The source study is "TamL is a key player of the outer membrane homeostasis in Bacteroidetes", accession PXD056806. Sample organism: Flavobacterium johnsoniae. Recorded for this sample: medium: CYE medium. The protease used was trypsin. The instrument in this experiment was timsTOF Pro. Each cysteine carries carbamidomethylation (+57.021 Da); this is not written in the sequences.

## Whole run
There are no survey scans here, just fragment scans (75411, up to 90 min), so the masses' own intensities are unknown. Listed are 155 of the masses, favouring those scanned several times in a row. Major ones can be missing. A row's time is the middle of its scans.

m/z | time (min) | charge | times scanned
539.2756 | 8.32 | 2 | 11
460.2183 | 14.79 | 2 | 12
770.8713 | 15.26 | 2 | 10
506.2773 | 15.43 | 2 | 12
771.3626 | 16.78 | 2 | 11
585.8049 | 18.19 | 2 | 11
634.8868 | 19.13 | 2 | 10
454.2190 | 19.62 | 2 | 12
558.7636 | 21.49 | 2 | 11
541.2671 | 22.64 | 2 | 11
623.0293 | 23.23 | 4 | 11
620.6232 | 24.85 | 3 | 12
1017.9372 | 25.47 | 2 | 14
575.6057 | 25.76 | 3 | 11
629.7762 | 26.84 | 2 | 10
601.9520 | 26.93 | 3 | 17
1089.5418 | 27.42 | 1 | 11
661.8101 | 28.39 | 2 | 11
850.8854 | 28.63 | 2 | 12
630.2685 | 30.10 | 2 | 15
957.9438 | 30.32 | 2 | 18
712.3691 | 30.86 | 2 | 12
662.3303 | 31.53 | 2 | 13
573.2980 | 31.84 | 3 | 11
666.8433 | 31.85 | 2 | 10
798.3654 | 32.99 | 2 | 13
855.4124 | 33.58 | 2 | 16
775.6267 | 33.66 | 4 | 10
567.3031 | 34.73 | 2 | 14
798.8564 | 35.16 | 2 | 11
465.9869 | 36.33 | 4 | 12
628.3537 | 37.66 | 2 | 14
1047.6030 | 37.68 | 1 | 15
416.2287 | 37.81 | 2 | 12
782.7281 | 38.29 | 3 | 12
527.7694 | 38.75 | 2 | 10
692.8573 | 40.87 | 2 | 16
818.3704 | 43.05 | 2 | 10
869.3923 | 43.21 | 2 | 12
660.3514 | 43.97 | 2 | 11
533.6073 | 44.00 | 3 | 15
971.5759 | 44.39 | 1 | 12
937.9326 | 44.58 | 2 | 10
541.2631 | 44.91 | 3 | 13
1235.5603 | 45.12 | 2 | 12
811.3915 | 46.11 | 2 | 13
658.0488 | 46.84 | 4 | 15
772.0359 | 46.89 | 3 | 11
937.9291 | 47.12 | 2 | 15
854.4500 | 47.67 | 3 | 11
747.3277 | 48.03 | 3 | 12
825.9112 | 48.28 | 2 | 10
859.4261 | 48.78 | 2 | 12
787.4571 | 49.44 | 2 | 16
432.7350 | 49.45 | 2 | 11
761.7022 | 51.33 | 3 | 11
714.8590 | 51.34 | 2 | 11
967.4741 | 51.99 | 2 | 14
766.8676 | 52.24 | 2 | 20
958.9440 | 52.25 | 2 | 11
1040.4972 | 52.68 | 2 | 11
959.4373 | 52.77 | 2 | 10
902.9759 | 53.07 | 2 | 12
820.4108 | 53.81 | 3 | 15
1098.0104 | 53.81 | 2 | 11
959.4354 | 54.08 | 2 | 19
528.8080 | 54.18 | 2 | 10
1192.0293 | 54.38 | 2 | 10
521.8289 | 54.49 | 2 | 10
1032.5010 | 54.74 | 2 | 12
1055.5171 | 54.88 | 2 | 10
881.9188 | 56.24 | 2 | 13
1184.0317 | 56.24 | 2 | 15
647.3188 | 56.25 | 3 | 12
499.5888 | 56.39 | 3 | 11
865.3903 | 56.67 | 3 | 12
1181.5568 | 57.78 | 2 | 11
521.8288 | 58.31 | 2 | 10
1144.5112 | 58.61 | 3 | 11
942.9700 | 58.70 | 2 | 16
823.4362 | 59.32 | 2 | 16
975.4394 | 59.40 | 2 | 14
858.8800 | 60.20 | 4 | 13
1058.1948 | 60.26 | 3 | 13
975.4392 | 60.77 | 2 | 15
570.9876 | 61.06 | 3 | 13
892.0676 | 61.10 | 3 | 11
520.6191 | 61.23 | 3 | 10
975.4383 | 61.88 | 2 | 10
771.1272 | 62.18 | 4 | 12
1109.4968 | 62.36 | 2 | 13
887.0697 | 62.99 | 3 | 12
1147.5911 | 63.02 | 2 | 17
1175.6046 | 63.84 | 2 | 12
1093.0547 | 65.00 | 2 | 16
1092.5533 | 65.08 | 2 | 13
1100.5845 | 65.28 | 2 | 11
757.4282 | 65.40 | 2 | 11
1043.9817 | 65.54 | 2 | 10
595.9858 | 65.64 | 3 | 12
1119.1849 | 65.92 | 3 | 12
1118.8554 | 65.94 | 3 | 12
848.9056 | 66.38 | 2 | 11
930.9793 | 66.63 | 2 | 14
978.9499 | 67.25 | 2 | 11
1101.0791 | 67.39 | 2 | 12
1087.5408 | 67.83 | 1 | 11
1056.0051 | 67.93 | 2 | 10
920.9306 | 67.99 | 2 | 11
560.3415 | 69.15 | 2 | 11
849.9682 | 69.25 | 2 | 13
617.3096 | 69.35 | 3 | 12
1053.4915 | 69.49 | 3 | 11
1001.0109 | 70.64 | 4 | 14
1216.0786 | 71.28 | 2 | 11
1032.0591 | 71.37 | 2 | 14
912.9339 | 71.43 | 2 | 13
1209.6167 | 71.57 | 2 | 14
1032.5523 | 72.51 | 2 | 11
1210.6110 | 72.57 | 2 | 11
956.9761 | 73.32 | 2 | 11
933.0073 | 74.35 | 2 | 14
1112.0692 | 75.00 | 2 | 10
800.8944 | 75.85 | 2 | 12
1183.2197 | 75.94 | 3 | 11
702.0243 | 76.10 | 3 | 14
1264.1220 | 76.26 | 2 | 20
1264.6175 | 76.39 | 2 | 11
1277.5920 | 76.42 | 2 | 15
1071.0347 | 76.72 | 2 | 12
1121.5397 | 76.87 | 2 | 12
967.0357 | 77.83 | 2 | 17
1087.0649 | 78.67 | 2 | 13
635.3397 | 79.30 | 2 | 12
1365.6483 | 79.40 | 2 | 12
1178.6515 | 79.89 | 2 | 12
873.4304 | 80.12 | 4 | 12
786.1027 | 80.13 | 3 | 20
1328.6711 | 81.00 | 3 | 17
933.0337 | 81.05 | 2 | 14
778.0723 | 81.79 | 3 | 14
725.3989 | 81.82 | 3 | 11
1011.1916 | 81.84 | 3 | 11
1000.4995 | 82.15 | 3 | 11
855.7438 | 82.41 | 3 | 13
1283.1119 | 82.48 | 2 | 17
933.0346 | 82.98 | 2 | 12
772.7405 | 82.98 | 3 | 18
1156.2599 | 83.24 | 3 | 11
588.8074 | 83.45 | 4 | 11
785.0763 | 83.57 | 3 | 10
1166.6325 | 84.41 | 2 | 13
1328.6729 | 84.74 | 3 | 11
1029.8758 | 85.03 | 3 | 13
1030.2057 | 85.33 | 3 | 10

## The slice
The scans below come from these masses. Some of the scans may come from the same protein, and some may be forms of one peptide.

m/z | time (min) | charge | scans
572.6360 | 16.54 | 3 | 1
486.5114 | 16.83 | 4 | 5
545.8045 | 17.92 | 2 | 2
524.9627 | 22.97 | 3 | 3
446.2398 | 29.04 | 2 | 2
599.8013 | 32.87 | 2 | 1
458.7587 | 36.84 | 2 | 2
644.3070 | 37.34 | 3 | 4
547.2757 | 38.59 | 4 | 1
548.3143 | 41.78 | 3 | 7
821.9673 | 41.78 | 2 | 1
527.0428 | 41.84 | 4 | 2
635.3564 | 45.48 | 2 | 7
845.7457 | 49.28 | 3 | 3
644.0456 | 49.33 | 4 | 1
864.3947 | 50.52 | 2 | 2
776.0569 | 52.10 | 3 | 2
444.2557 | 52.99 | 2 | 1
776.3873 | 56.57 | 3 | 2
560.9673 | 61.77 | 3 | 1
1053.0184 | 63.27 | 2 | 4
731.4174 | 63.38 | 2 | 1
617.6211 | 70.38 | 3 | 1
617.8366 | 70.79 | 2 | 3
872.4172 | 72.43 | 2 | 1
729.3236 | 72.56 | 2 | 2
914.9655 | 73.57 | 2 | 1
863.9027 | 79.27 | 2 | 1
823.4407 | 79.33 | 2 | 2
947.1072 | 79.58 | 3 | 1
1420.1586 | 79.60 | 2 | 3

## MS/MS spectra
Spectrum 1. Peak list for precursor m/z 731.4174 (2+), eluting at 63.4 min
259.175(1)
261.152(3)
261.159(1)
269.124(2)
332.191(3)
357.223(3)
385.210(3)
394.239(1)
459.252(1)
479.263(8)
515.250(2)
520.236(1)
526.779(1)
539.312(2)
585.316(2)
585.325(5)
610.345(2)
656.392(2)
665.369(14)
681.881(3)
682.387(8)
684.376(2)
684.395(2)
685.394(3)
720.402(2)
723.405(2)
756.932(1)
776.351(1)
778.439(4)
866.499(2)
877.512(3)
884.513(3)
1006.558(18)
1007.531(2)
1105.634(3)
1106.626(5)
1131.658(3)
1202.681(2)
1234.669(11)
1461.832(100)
Peptide candidates:
1. VKEVEVLSVFANK | confident, 99%
Fragment ions:
prec 1461.832
y9 1006.558
y6 665.369
y11 1234.669
y4 479.263
b5 585.325
y7 778.439
y8 877.512
b8 884.513
y10 1105.634
y3 332.191
y12^2+ 681.881
b6 684.395
b8-H2O 866.499
y2 261.159

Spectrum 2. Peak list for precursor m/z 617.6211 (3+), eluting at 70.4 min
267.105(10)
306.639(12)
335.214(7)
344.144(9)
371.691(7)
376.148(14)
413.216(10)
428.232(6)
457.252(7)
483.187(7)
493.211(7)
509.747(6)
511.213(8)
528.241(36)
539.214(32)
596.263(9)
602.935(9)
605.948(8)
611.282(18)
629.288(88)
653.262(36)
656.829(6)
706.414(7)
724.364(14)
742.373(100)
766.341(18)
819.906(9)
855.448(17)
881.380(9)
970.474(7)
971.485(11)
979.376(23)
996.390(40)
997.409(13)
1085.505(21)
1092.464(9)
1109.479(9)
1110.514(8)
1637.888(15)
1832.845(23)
Peptide candidates:
1. PDYYNLDDLLTDEHK | confident, 99%
Fragment ions:
y6 742.373
y5 629.288
b8 996.390
y4 528.241
b5 653.262
b4 539.214
b8-NH3 979.376
y9 1085.505
y5-H2O 611.282
b6 766.341
y7 855.448
b3 376.148
y6-H2O 724.364
y5-NH3^2+ 306.639
y3 413.216
b9 1109.479
internal LDD 344.144
b9-NH3 1092.464
b7 881.380
y4-NH3 511.213
y6^2+ 371.691
y8 970.474
internal TDEH 483.187
y7^2+ 428.232
y11^2+ 656.829

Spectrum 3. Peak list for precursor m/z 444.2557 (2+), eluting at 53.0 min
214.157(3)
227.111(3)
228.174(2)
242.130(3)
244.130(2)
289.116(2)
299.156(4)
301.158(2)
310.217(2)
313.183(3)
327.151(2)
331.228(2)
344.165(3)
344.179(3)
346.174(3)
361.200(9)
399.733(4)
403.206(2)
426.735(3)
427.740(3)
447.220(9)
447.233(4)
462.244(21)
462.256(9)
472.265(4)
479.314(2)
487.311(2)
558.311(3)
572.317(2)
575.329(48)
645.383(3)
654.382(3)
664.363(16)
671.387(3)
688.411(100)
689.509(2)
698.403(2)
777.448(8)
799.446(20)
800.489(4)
Peptide candidates:
1. AQLLTWR | confident, 98%
Fragment ions:
y5 688.411
y4 575.329
y3 462.244
y6-NH3 799.446
y2 361.200
y6-H2O^2+ 399.733
y5-NH3 671.387
y4-NH3 558.311
b3 313.183

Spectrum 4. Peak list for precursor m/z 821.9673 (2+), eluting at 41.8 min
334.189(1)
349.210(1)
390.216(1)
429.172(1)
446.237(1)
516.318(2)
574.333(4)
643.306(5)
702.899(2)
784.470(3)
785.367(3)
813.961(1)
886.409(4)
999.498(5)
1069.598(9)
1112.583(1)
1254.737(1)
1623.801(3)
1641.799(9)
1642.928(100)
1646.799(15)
Peptide candidates:
1. IQFGKPIGGTQLQQK | probable, 90%
Fragment ions:
prec 1642.928
y10 1069.598
b5 574.333
b7 784.470
y4 516.318
b4 446.237

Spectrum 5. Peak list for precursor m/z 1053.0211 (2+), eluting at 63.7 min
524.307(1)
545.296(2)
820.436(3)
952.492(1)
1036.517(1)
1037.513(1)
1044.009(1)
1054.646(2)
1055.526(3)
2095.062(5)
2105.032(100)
Peptide candidates:
1. SDKITYLTDIGSESGDLYK | possible, 60%
2. another sequence or form | possible, 40%
Fragment ions:
prec 2105.032
b5 545.296
b9 1037.513
prec-H2O^2+ 1044.009

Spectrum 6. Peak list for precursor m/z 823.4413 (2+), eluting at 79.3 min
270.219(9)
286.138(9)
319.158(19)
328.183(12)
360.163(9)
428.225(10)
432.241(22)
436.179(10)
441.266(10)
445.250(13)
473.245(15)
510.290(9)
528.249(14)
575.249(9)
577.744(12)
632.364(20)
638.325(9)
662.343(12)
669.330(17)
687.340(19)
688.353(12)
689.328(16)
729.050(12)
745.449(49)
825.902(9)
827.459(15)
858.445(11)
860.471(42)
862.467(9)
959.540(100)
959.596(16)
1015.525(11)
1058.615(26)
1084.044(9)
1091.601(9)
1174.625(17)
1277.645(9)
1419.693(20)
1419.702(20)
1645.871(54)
Peptide candidates:
1. LLDMDVVDISIIGDK | confident, 99%
Fragment ions:
y9 959.540
prec 1645.871
y7 745.449
y8 860.471
y10 1058.615
y4 432.241
y13 1419.702
y6 632.364
y3 319.158
b6 687.340
b6-H2O 669.330
b4 473.245
a4 445.250
internal IGD 286.138

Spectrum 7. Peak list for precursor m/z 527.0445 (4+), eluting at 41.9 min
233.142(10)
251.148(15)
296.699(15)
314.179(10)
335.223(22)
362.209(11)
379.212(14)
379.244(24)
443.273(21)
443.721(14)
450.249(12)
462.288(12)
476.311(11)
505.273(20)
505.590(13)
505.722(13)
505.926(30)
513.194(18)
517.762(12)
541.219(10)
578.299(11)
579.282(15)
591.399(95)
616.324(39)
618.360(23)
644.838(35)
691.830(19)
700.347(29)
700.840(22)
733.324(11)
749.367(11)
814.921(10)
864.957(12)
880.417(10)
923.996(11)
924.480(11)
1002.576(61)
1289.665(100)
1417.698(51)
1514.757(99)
Peptide candidates:
1. KHIVLPEGNDDRIITAASR | probable, 90%
Fragment ions:
y14 1514.757
b5 591.399
y9 1002.576
y13 1417.698
y11^2+ 616.324
y12^2+ 644.838
y13-H2O^2+ 700.347
b3 379.244
y6 618.360
y13-NH3^2+ 700.840
y5 505.273
internal PEGND 513.194
internal HI 251.148
y14^3+ 505.590
y14-NH3^2+ 749.367

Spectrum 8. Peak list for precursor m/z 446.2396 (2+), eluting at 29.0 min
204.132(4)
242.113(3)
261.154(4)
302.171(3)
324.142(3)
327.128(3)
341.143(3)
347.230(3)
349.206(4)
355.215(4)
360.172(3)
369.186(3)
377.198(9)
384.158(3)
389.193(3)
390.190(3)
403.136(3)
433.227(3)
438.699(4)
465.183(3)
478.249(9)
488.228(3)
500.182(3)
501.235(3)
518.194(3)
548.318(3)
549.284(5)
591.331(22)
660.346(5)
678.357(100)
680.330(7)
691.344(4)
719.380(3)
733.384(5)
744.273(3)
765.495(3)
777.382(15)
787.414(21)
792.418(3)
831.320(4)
Peptide candidates:
1. NVSITMAR | confident, 99%
Fragment ions:
y6 678.357
y5 591.331
y3 377.198
y4 478.249
y6-H2O 660.346
y3-NH3 360.172
internal SIT 302.171

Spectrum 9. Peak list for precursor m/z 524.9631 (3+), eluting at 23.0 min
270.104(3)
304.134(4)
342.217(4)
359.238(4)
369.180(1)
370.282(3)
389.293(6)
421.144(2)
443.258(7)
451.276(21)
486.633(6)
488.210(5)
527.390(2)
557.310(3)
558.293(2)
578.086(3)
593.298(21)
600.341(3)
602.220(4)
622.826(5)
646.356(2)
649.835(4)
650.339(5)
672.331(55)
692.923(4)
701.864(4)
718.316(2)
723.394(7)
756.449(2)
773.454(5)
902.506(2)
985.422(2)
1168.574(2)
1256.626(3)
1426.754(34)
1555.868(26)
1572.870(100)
Peptide candidates: no confident match

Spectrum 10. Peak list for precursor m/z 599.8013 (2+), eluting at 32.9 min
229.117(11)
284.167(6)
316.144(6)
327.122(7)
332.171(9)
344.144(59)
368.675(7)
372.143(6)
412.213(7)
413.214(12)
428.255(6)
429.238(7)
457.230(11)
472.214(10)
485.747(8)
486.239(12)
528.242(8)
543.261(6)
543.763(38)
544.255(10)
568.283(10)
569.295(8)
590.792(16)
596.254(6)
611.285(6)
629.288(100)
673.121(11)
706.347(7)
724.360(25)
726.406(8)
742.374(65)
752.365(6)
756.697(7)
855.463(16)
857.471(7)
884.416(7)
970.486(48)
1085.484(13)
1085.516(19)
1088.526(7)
Relative to scan 2, this peptide measures about 652.25 Da lighter. Recurring here: that scan's y3, y4, y5, y6, y7, y8 and y9. Shifted by that mass: that scan's b8 to 344.144 (b3 here), b9 to 457.230 (b4 here).
Peptide candidates:
1. LDDLLTDEHK | confident, 99%
Fragment ions:
y5 629.288
y6 742.374
b3 344.144
y8 970.486
y6-H2O 724.360
y9 1085.516
y7 855.463
prec-H2O^2+ 590.792
y3 413.214
b4 457.230
b2 229.117
y8^2+ 485.747
y4 528.242
a4 429.238
y5-H2O 611.285
y2 284.167
y9^2+ 543.261

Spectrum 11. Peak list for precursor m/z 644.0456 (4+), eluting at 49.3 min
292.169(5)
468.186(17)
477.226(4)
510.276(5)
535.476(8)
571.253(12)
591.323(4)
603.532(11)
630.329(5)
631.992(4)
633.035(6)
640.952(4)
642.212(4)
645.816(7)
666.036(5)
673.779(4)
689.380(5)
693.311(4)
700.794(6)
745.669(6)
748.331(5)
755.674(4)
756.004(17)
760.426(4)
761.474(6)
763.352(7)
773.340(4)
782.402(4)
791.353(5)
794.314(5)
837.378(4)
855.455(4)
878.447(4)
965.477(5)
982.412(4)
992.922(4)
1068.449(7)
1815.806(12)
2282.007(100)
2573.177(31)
Peptide candidates:
1. YKPSYTPHVDCGDNVIVINSEK plus a calcium ion in place of two protons (+37.947 Da), site not determined | unlikely, 35%
2. another sequence or form | likely, 65%
Fragment ions:
y20 2282.007
prec 2573.177
y20^4+ 571.253
y16-H2O 1815.806
y14-H2O^2+ 791.353
y6 689.380
b2 292.169
y4 477.226
y12^2+ 693.311

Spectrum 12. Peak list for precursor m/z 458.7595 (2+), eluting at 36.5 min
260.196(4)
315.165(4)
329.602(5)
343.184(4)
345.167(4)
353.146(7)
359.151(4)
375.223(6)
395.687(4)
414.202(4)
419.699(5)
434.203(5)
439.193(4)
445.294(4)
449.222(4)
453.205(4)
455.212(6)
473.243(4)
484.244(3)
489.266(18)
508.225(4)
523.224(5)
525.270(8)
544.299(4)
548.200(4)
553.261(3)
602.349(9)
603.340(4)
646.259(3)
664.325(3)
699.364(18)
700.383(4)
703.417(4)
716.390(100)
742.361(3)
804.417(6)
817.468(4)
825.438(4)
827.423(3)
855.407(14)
Peptide candidates:
1. TVNLNDLK | confident, 99%
Fragment ions:
y6 716.390
y4 489.266
y6-NH3 699.364
y5 602.349
b5-NH3 525.270
y3 375.223
y2 260.196
b3 315.165

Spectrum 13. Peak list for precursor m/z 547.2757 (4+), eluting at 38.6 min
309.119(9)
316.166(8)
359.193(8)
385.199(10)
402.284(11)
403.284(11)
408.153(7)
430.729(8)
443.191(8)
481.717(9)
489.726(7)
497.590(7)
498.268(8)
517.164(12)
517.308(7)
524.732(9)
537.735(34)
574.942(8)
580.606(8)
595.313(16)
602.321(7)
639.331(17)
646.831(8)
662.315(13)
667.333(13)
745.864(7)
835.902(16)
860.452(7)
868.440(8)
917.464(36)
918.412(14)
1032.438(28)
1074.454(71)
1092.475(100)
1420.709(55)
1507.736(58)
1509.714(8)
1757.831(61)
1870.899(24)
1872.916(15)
Peptide candidates:
1. IAMLSYSSGSSGKGDEVDKVR | confident, 99%
Fragment ions:
y17 1757.831
y15 1507.736
y14 1420.709
y8 917.464
y18 1870.899
y11^2+ 595.313
y16^2+ 835.902
y13^2+ 667.333
y3 402.284
y7^2+ 430.729
b3 316.166
b5-H2O 498.268
y15-NH3^2+ 745.864
y7 860.452
y4 517.308

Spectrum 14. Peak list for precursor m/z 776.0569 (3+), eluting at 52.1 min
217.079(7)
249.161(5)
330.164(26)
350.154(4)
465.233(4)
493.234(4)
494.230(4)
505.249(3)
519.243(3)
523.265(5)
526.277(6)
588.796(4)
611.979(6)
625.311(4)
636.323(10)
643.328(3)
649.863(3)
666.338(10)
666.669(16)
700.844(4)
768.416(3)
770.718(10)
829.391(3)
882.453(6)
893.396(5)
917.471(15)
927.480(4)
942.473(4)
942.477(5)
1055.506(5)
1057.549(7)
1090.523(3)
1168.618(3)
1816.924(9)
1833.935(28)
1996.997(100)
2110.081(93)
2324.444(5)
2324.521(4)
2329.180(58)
Peptide candidates:
1. SEIYANNTHKIETSITTFEK | probable, 90%
Fragment ions:
y17 1996.997
y18 2110.081
y16 1833.935
b3 330.164
y17^3+ isotope 666.669
y16^2+ 917.471
y17^3+ 666.338
b11^2+ 636.323
y16-NH3 1816.924
b2 217.079
y9 1055.506
b8 893.396
b4 493.234
a4 465.233
b12^2+ 700.844
y5 625.311
b19^2+ 1090.523
y10 1168.618

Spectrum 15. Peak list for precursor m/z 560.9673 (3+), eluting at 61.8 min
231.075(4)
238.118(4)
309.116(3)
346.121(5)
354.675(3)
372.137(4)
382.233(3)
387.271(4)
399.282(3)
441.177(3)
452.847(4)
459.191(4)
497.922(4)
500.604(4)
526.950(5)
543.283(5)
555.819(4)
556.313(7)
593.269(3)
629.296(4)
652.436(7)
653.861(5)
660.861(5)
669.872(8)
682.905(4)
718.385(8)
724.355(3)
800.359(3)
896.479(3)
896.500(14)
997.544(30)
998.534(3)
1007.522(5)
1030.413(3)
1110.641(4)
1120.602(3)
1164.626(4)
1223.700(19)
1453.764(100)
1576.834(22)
Peptide candidates:
1. NLDDLLTDEHKLVR | confident, 99%
Fragment ions:
y12 1453.764
y8 997.544
y10 1223.700
y7 896.500
y11^2+ 669.872
y12-H2O^2+ 718.385
y5 652.436
y11-H2O^2+ 660.861
y9 1110.641
y9^2+ 555.819
y3 387.271
y6-H2O^2+ 382.233

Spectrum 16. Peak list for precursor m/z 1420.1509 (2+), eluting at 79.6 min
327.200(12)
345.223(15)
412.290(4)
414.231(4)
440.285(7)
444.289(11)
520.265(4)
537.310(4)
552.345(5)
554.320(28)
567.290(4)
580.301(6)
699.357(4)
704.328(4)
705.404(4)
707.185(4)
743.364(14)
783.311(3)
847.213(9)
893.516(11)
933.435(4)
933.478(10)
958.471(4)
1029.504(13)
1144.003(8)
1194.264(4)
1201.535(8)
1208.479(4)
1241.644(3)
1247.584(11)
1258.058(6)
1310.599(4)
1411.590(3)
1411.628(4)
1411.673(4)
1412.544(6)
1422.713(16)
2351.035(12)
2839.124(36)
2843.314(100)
Peptide candidates:
1. VNIINPIESEMYEDYANTYYELR | probable, 90%
Fragment ions:
b5 554.320
y5 743.364
y8 1029.504
b3 327.200
b8 893.516
b4 440.285
y4 580.301
y7 958.471
a4 412.290
prec-NH3^2+ 1411.628
b5-NH3 537.310

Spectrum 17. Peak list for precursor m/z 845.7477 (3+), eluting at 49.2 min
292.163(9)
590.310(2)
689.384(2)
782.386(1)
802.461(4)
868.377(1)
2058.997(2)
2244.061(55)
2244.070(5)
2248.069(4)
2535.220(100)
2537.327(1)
Peptide candidates:
1. YKPSYTPHVDCGDNVIVINSEK | possible, 60%
2. another sequence or form | possible, 40%
Fragment ions:
prec 2535.220
y20 2244.061
b2 292.163
y7 802.461
b18 2058.997
y5 590.310
y6 689.384

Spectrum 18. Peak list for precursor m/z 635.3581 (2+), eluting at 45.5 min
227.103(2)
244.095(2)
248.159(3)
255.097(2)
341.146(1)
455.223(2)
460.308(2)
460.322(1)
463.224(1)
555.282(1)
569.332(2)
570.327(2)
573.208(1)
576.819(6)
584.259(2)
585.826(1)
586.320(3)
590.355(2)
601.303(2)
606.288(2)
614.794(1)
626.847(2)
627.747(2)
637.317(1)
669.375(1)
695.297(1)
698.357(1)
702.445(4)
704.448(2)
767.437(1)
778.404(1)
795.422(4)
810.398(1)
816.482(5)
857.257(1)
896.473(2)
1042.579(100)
Peptide candidates:
1. VQPENIELVTK | confident, 99%
Fragment ions:
y9 1042.579
y10-H2O^2+ 576.819
y7 816.482
y6 702.445
y2 248.159
prec-NH3^2+ 626.847
internal PE 227.103
internal EN 244.095
y4 460.308
y10^2+ 585.826
internal PEN 341.146
b7 810.398

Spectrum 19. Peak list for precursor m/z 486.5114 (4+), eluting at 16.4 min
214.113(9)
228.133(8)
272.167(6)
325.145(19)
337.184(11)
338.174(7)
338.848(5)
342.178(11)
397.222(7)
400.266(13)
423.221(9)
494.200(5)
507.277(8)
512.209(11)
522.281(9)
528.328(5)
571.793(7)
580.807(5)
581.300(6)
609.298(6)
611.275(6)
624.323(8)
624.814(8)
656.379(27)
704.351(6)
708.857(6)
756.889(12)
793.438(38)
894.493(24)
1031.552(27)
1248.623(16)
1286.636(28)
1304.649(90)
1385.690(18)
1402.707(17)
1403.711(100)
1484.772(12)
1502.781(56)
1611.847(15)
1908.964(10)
Peptide candidates:
1. NLNVVVGSEHTHGAQKPR | confident, 99%
Fragment ions:
y13 1403.711
y12 1304.649
y14 1502.781
y7 793.438
y12-H2O 1286.636
y6 656.379
y9 1031.552
y8 894.493
b3-NH3 325.145
y13-H2O 1385.690
y3 400.266
y14-H2O 1484.772
b3 342.178
y11^2+ 624.323
y9-H2O^2+ 507.277
b2 228.133
y10-H2O^2+ 571.793
y7^2+ 397.222
y2 272.167
y10^2+ 580.807
y4 528.328

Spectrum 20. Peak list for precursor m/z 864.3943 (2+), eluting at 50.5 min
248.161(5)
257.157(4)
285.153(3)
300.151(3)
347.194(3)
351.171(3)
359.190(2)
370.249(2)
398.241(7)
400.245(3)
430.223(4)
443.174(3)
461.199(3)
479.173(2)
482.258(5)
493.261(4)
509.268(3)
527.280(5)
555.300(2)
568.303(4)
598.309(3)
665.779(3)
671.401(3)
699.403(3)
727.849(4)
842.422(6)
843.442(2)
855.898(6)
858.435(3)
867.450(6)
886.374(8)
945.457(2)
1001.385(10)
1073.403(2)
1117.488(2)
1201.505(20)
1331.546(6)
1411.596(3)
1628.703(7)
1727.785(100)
Peptide candidates:
1. VGAGLESIDCDYAETK | confident, 99%
Fragment ions:
prec 1727.785
y10 1201.505
y8 1001.385
y7 886.374
y15 1628.703
b5 398.241
b9 842.422
y2 248.161
b6 527.280
y4-H2O 430.223
b4 285.153
y11^2+ 665.779
b6-H2O 509.268
b11 1117.488
y3-H2O 359.190

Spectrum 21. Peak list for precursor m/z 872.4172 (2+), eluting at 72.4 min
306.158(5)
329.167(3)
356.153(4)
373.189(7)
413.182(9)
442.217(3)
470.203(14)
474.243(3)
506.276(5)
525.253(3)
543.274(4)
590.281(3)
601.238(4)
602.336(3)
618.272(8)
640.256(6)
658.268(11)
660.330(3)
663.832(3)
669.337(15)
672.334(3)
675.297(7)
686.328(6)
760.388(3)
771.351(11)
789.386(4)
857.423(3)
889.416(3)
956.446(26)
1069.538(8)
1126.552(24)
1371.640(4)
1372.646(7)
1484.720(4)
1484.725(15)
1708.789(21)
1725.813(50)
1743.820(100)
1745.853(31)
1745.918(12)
Peptide candidates:
1. QMLGGMGITGEYSIMR | confident, 99%
Fragment ions:
prec 1743.820
y8 956.446
y10 1126.552
y14 1484.725
y5 669.337
b5-NH3 470.203
b7-NH3 658.268
b8-NH3 771.351
b4-NH3 413.182
b6 618.272
y9 1069.538
b3 373.189
b7 675.297
y13^2+ 686.328
y4 506.276
y2 306.158
b6-NH3 601.238
y13 1371.640
a6 590.281
b9 889.416

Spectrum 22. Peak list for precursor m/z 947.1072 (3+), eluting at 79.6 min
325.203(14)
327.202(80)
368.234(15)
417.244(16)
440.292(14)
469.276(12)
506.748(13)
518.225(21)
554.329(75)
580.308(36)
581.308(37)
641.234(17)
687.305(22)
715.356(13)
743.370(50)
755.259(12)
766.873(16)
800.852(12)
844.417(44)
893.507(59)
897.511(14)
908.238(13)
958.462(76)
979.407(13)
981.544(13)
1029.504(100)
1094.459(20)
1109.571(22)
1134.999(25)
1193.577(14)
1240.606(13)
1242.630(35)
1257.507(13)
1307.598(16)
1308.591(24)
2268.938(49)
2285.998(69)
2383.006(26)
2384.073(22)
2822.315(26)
Same neutral mass as scan 16, at another charge and at about the same time. Shared peaks include that scan's b3, b4, b5, b8, y4, y5, y7 and y8.
Peptide candidates:
1. VNIINPIESEMYEDYANTYYELR | confident, 99%
Fragment ions:
y8 1029.504
b3 327.202
y7 958.462
b5 554.329
y18 2285.998
b8 893.507
y5 743.370
y18-NH3 2268.938
y6 844.417
y4 580.308
y19-NH3 2383.006
y18-NH3^2+ 1134.999
y10 isotope 1308.591
b10 1109.571
internal PIESEM 687.305
y10 1307.598
y3 417.244
b4 440.292
y8-NH3^2+ 506.748
b11 1240.606

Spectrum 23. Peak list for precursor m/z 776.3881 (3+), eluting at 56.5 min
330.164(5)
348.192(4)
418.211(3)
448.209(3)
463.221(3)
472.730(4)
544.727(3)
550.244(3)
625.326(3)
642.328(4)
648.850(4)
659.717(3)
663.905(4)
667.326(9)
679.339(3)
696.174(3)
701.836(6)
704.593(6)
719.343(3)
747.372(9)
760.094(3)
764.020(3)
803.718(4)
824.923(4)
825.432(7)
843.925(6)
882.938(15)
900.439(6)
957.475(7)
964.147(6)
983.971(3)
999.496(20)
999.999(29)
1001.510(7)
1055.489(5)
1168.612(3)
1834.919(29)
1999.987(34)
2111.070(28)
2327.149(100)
Against scan 14, the neutral mass is about 0.99 Da heavier. Recurring here: scan 14's b3, y5 and y10. Moved by the same mass: that scan's y16 to 1834.919, y18 to 2111.070.
Peptide candidates:
1. SEIYAN(+0.98)NTHKIETSITTFEK | likely, 80%
2. SEIYANN(+0.98)THKIETSITTFEK | unlikely, 5%
3. another sequence or form | unlikely, 15%
Too few site-determining ions to place the modification firmly.
Fragment ions (top candidate):
prec 2327.149
y17^2+ isotope 999.999
y16 1834.919
y18 2111.070
y17^2+ 999.496
y19^3+ 747.372
y7 825.432
b3 330.164
y11^2+ 648.850
y14^2+ 824.923
internal IYA 348.192
y5 625.326
y10 1168.612
internal IYAN(+0.98) 463.221

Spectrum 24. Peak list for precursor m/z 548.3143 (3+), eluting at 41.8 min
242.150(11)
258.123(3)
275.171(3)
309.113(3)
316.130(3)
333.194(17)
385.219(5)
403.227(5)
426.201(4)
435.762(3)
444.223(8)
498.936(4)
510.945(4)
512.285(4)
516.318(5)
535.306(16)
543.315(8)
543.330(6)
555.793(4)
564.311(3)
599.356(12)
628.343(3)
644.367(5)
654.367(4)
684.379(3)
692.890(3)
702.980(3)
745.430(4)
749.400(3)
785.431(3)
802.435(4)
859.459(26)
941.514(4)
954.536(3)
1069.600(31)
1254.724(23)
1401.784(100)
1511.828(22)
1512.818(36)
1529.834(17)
Peptide candidates:
1. IQFGKPIGGTQLQQK | confident, 99%
Fragment ions:
y13 1401.784
y14-NH3 1512.818
y10 1069.600
y8 859.459
y12 1254.724
y14-H2O 1511.828
internal FGK 333.194
y14 1529.834
y10^2+ 535.306
y11^2+ 599.356
b2 242.150
y3-H2O 385.219
y4 516.318
y3 403.227
y5 644.367
b6-NH3 654.367
b11-NH3^2+ 555.793
y6 745.430
y7 802.435
y2 275.171
b11^2+ 564.311
y9-H2O 954.536
y7-NH3 785.431
y13-NH3^2+ 692.890

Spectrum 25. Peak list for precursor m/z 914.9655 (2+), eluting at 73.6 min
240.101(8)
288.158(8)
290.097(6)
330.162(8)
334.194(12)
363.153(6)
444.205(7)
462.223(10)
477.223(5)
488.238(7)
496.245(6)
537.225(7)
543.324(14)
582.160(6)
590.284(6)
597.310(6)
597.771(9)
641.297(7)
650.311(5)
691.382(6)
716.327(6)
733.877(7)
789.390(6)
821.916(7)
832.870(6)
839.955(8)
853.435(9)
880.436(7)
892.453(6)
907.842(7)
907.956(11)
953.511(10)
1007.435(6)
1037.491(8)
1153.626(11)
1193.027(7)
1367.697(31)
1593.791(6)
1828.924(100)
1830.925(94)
Peptide candidates:
1. STSSVQSSLVM(+15.99)YPIWK | probable, 90%
Fragment ions:
prec 1828.924
y11 1367.697
y4 543.324
b5 462.223
y6 853.435
y12^2+ 733.877
b5-H2O 444.205
b6 590.284
b4 363.153

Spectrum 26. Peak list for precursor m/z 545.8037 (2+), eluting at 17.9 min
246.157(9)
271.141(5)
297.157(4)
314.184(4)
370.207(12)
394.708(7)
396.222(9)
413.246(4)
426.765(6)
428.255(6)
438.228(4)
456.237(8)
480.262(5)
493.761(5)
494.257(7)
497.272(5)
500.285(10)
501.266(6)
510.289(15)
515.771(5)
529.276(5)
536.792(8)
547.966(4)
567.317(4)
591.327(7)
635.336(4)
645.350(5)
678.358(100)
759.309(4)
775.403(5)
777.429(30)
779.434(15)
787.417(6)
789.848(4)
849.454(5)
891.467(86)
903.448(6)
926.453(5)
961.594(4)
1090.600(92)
Peptide candidates:
1. AKNVSITMAR | confident, 99%
Fragment ions:
y6 678.358
prec 1090.600
y8 891.467
y7 777.429
y9^2+ 510.289
b5 500.285
b4-NH3 396.222
y2 246.157
prec-H2O^2+ 536.792
y5 591.327
b3-NH3 297.157
b3 314.184
b4 413.246

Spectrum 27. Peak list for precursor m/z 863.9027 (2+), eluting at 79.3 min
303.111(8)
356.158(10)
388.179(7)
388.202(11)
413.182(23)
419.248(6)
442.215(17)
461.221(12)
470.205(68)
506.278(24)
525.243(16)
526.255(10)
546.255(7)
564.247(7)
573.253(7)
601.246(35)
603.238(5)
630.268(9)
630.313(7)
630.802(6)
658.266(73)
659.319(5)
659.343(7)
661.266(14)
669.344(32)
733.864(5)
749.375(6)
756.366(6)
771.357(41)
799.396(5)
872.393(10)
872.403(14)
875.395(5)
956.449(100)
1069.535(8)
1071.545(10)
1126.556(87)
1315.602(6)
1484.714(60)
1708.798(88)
Compared with scan 21, this peptide measures about 17.03 Da lighter. The peaks in common include that scan's y4, y5, y8, y9, y10 and y14. Moved by the same mass: that scan's b3 to 356.158, b6 to 601.246, b7 to 658.266, b9 to 872.403.
Peptide candidates:
1. (-17.03)-QMLGGMGITGEYSIMR | confident, 99%
Fragment ions:
y8 956.449
y10 1126.556
b7 658.266
b5 470.205
y14 1484.714
b8 771.357
b6 601.246
y5 669.344
y4 506.278
b4 413.182
b9 872.403
b3 356.158
internal GGMG 303.111
y9 1069.535
a6 573.253
y3 419.248
y14-H2O^2+ 733.864
y15-H2O^2+ 799.396

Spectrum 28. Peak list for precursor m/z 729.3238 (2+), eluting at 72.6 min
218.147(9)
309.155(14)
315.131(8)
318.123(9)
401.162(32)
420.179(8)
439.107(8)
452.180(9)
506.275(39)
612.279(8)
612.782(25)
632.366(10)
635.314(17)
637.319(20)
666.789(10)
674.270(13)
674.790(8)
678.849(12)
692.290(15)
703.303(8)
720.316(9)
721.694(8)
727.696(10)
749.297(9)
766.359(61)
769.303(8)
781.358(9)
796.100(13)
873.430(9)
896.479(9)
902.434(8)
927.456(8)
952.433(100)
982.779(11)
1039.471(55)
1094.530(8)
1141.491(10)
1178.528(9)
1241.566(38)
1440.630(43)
Peptide candidates:
1. TDTTSWMEMISR | confident, 99%
Fragment ions:
y7 952.433
y6 766.359
y8 1039.471
y4 506.275
y10 1241.566
b4-H2O 401.162
y5 635.314
b6 692.290
b6-H2O 674.270
prec-H2O^2+ 720.316
y10-H2O^2+ 612.279

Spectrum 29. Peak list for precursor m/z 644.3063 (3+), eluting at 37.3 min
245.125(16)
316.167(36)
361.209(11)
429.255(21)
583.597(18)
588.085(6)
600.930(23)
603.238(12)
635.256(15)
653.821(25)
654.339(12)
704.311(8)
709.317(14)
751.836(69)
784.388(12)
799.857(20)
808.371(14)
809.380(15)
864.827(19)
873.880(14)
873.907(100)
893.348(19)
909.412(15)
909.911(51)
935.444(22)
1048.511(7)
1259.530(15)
Peptide candidates:
1. IAMLSYSSGSSGKGDEVDK | probable, 90%
Fragment ions:
y17^2+ 873.907
y15^2+ 751.836
b3 316.167
b4 429.255
y16-NH3^2+ 799.857
y18^2+ 909.412
y16^2+ 808.371
y3 361.209

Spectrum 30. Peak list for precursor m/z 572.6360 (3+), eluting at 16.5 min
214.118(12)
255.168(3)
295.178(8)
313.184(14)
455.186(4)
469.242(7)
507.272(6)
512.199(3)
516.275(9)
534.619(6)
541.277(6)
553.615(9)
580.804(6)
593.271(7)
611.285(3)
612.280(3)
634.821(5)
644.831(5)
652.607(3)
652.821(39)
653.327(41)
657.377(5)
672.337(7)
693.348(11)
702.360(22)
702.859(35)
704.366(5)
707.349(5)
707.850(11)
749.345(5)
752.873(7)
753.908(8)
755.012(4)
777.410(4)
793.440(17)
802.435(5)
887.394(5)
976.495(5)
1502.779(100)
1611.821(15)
Against scan 19, this peptide measures about 227.13 Da lighter. The peaks in common include that scan's y7, y10^2+ and y14.
Peptide candidates:
1. NVVVGSEHTHGAQKPR | probable, 90%
Fragment ions:
y14 1502.779
y12^2+ isotope 653.327
y12^2+ 652.821
y13^2+ isotope 702.859
y13^2+ 702.360
y7 793.440
b3 313.184
b2 214.118
y13-H2O^2+ 693.348
y9^2+ 516.275
b3-H2O 295.178
y10^2+ 580.804
y15^3+ 534.619
y9-H2O^2+ 507.272
internal SEHT 455.186

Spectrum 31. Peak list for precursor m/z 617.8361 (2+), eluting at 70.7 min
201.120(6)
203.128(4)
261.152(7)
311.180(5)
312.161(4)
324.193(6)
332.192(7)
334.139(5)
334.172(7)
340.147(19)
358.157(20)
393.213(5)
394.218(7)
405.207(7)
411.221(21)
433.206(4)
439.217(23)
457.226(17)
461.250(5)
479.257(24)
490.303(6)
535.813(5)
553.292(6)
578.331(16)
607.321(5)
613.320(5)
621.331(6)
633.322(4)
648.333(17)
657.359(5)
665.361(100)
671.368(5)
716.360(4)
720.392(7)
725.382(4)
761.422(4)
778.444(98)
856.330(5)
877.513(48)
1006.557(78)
Compared with scan 1, this peptide measures about 227.16 Da lighter. Shared peaks include scan 1's y2, y3, y4, y6, y7, y8 and y9. Shifted by that mass: that scan's b5 to 358.157 (b3 here), b6 to 457.226 (b4 here).
Peptide candidates:
1. EVEVLSVFANK | confident, 99%
Fragment ions:
y6 665.361
y7 778.444
y9 1006.557
y8 877.513
y4 479.257
b4-H2O 439.217
b3 358.157
b3-H2O 340.147
b4 457.226
y6-NH3 648.333
y5 578.331
y3 332.192
y2 261.152
internal SVF 334.172
a2 201.120
y4-H2O 461.250
y7-NH3 761.422

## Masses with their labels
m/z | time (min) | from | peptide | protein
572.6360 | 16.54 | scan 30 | NVVVGSEHTHGAQKPR | rplM
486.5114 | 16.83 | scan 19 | NLNVVVGSEHTHGAQKPR | rplM
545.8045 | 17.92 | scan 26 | AKNVSITMAR | Phosphate acetyltransferase (A0A1M5M4L0)
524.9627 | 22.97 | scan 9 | no label | -
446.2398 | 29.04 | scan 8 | NVSITMAR | Phosphate acetyltransferase (A0A1M5M4L0)
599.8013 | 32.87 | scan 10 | LDDLLTDEHK | glutaryl-CoA dehydrogenase (ETF) (A0A1M5H1K0)
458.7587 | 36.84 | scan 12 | TVNLNDLK | rplM
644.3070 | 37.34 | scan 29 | IAMLSYSSGSSGKGDEVDK | Phosphate acetyltransferase (A0A1M5M4L0)
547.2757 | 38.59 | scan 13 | IAMLSYSSGSSGKGDEVDKVR | Phosphate acetyltransferase (A0A1M5M4L0)
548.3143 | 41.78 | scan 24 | IQFGKPIGGTQLQQK | glutaryl-CoA dehydrogenase (ETF) (A0A1M5H1K0)
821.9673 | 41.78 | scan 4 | IQFGKPIGGTQLQQK | glutaryl-CoA dehydrogenase (ETF) (A0A1M5H1K0)
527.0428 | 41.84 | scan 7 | KHIVLPEGNDDRIITAASR | Phosphate acetyltransferase (A0A1M5M4L0)
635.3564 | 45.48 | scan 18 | VQPENIELVTK | Phosphate acetyltransferase (A0A1M5M4L0)
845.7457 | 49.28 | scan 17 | YKPSYTPHVDCGDNVIVINSEK (uncertain) | rplM, if the peptide is right
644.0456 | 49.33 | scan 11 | YKPSYTPHVDCGDNVIVINSEK and a calcium ion in place of two protons (+37.947 Da), position not fixed by the fragments (only a guess) | rplM, if the peptide is right
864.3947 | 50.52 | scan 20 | VGAGLESIDCDYAETK | D-3-phosphoglycerate dehydrogenase (A0A1M5R7Q5)
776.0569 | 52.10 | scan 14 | SEIYANNTHKIETSITTFEK | Phosphate acetyltransferase (A0A1M5M4L0)
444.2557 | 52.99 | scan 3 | AQLLTWR | glutaryl-CoA dehydrogenase (ETF) (A0A1M5H1K0)
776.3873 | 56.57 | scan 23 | SEIYAN(+0.98)NTHKIETSITTFEK (site uncertain) | Phosphate acetyltransferase (A0A1M5M4L0)
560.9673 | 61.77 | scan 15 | NLDDLLTDEHKLVR | glutaryl-CoA dehydrogenase (ETF) (A0A1M5H1K0)
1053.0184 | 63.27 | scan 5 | SDKITYLTDIGSESGDLYK (uncertain) | DUF4861 domain-containing protein (A5FF84), if the peptide is right
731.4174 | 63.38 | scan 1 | VKEVEVLSVFANK | Phosphate acetyltransferase (A0A1M5M4L0)
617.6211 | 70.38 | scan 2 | PDYYNLDDLLTDEHK | glutaryl-CoA dehydrogenase (ETF) (A0A1M5H1K0)
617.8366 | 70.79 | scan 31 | EVEVLSVFANK | Phosphate acetyltransferase (A0A1M5M4L0)
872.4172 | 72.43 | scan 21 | QMLGGMGITGEYSIMR | glutaryl-CoA dehydrogenase (ETF) (A0A1M5H1K0)
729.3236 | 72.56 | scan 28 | TDTTSWMEMISR | DUF4861 domain-containing protein (A5FF84)
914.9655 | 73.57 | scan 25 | STSSVQSSLVM(+15.99)YPIWK | glutaryl-CoA dehydrogenase (ETF) (A0A1M5H1K0)
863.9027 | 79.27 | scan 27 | (-17.03)-QMLGGMGITGEYSIMR | glutaryl-CoA dehydrogenase (ETF) (A0A1M5H1K0)
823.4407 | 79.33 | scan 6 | LLDMDVVDISIIGDK | Phosphate acetyltransferase (A0A1M5M4L0)
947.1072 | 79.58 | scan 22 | VNIINPIESEMYEDYANTYYELR | Phosphate acetyltransferase (A0A1M5M4L0)
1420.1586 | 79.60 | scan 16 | VNIINPIESEMYEDYANTYYELR | Phosphate acetyltransferase (A0A1M5M4L0)

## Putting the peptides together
- Scans 1, 6, 7, 8, 13, 14, 16, 18, 22, 23, 26, 29 and 31: 11 peptides of Phosphate acetyltransferase (SAMN05444388_10446, A0A1M5M4L0). These scans cover residues 164-187, 330-349, 386-419, 438-460, 462-471 and 570-590 of its 697 residues.
- Scans 2, 3, 4, 10, 15, 21, 24, 25 and 27: 7 peptides of glutaryl-CoA dehydrogenase (ETF) (SAMN05444388_101658, A0A1M5H1K0). These scans cover residues 9-26, 98-113, 277-291, 303-309 and 344-359 of its 393 residues.
- Scans 12, 19 and 30: 3 peptides of Large ribosomal subunit protein uL13 (rplM, A0A1M5GAA6). These scans cover residues 126-151 of its 151 residues. Scans 11 and 17 may belong here too.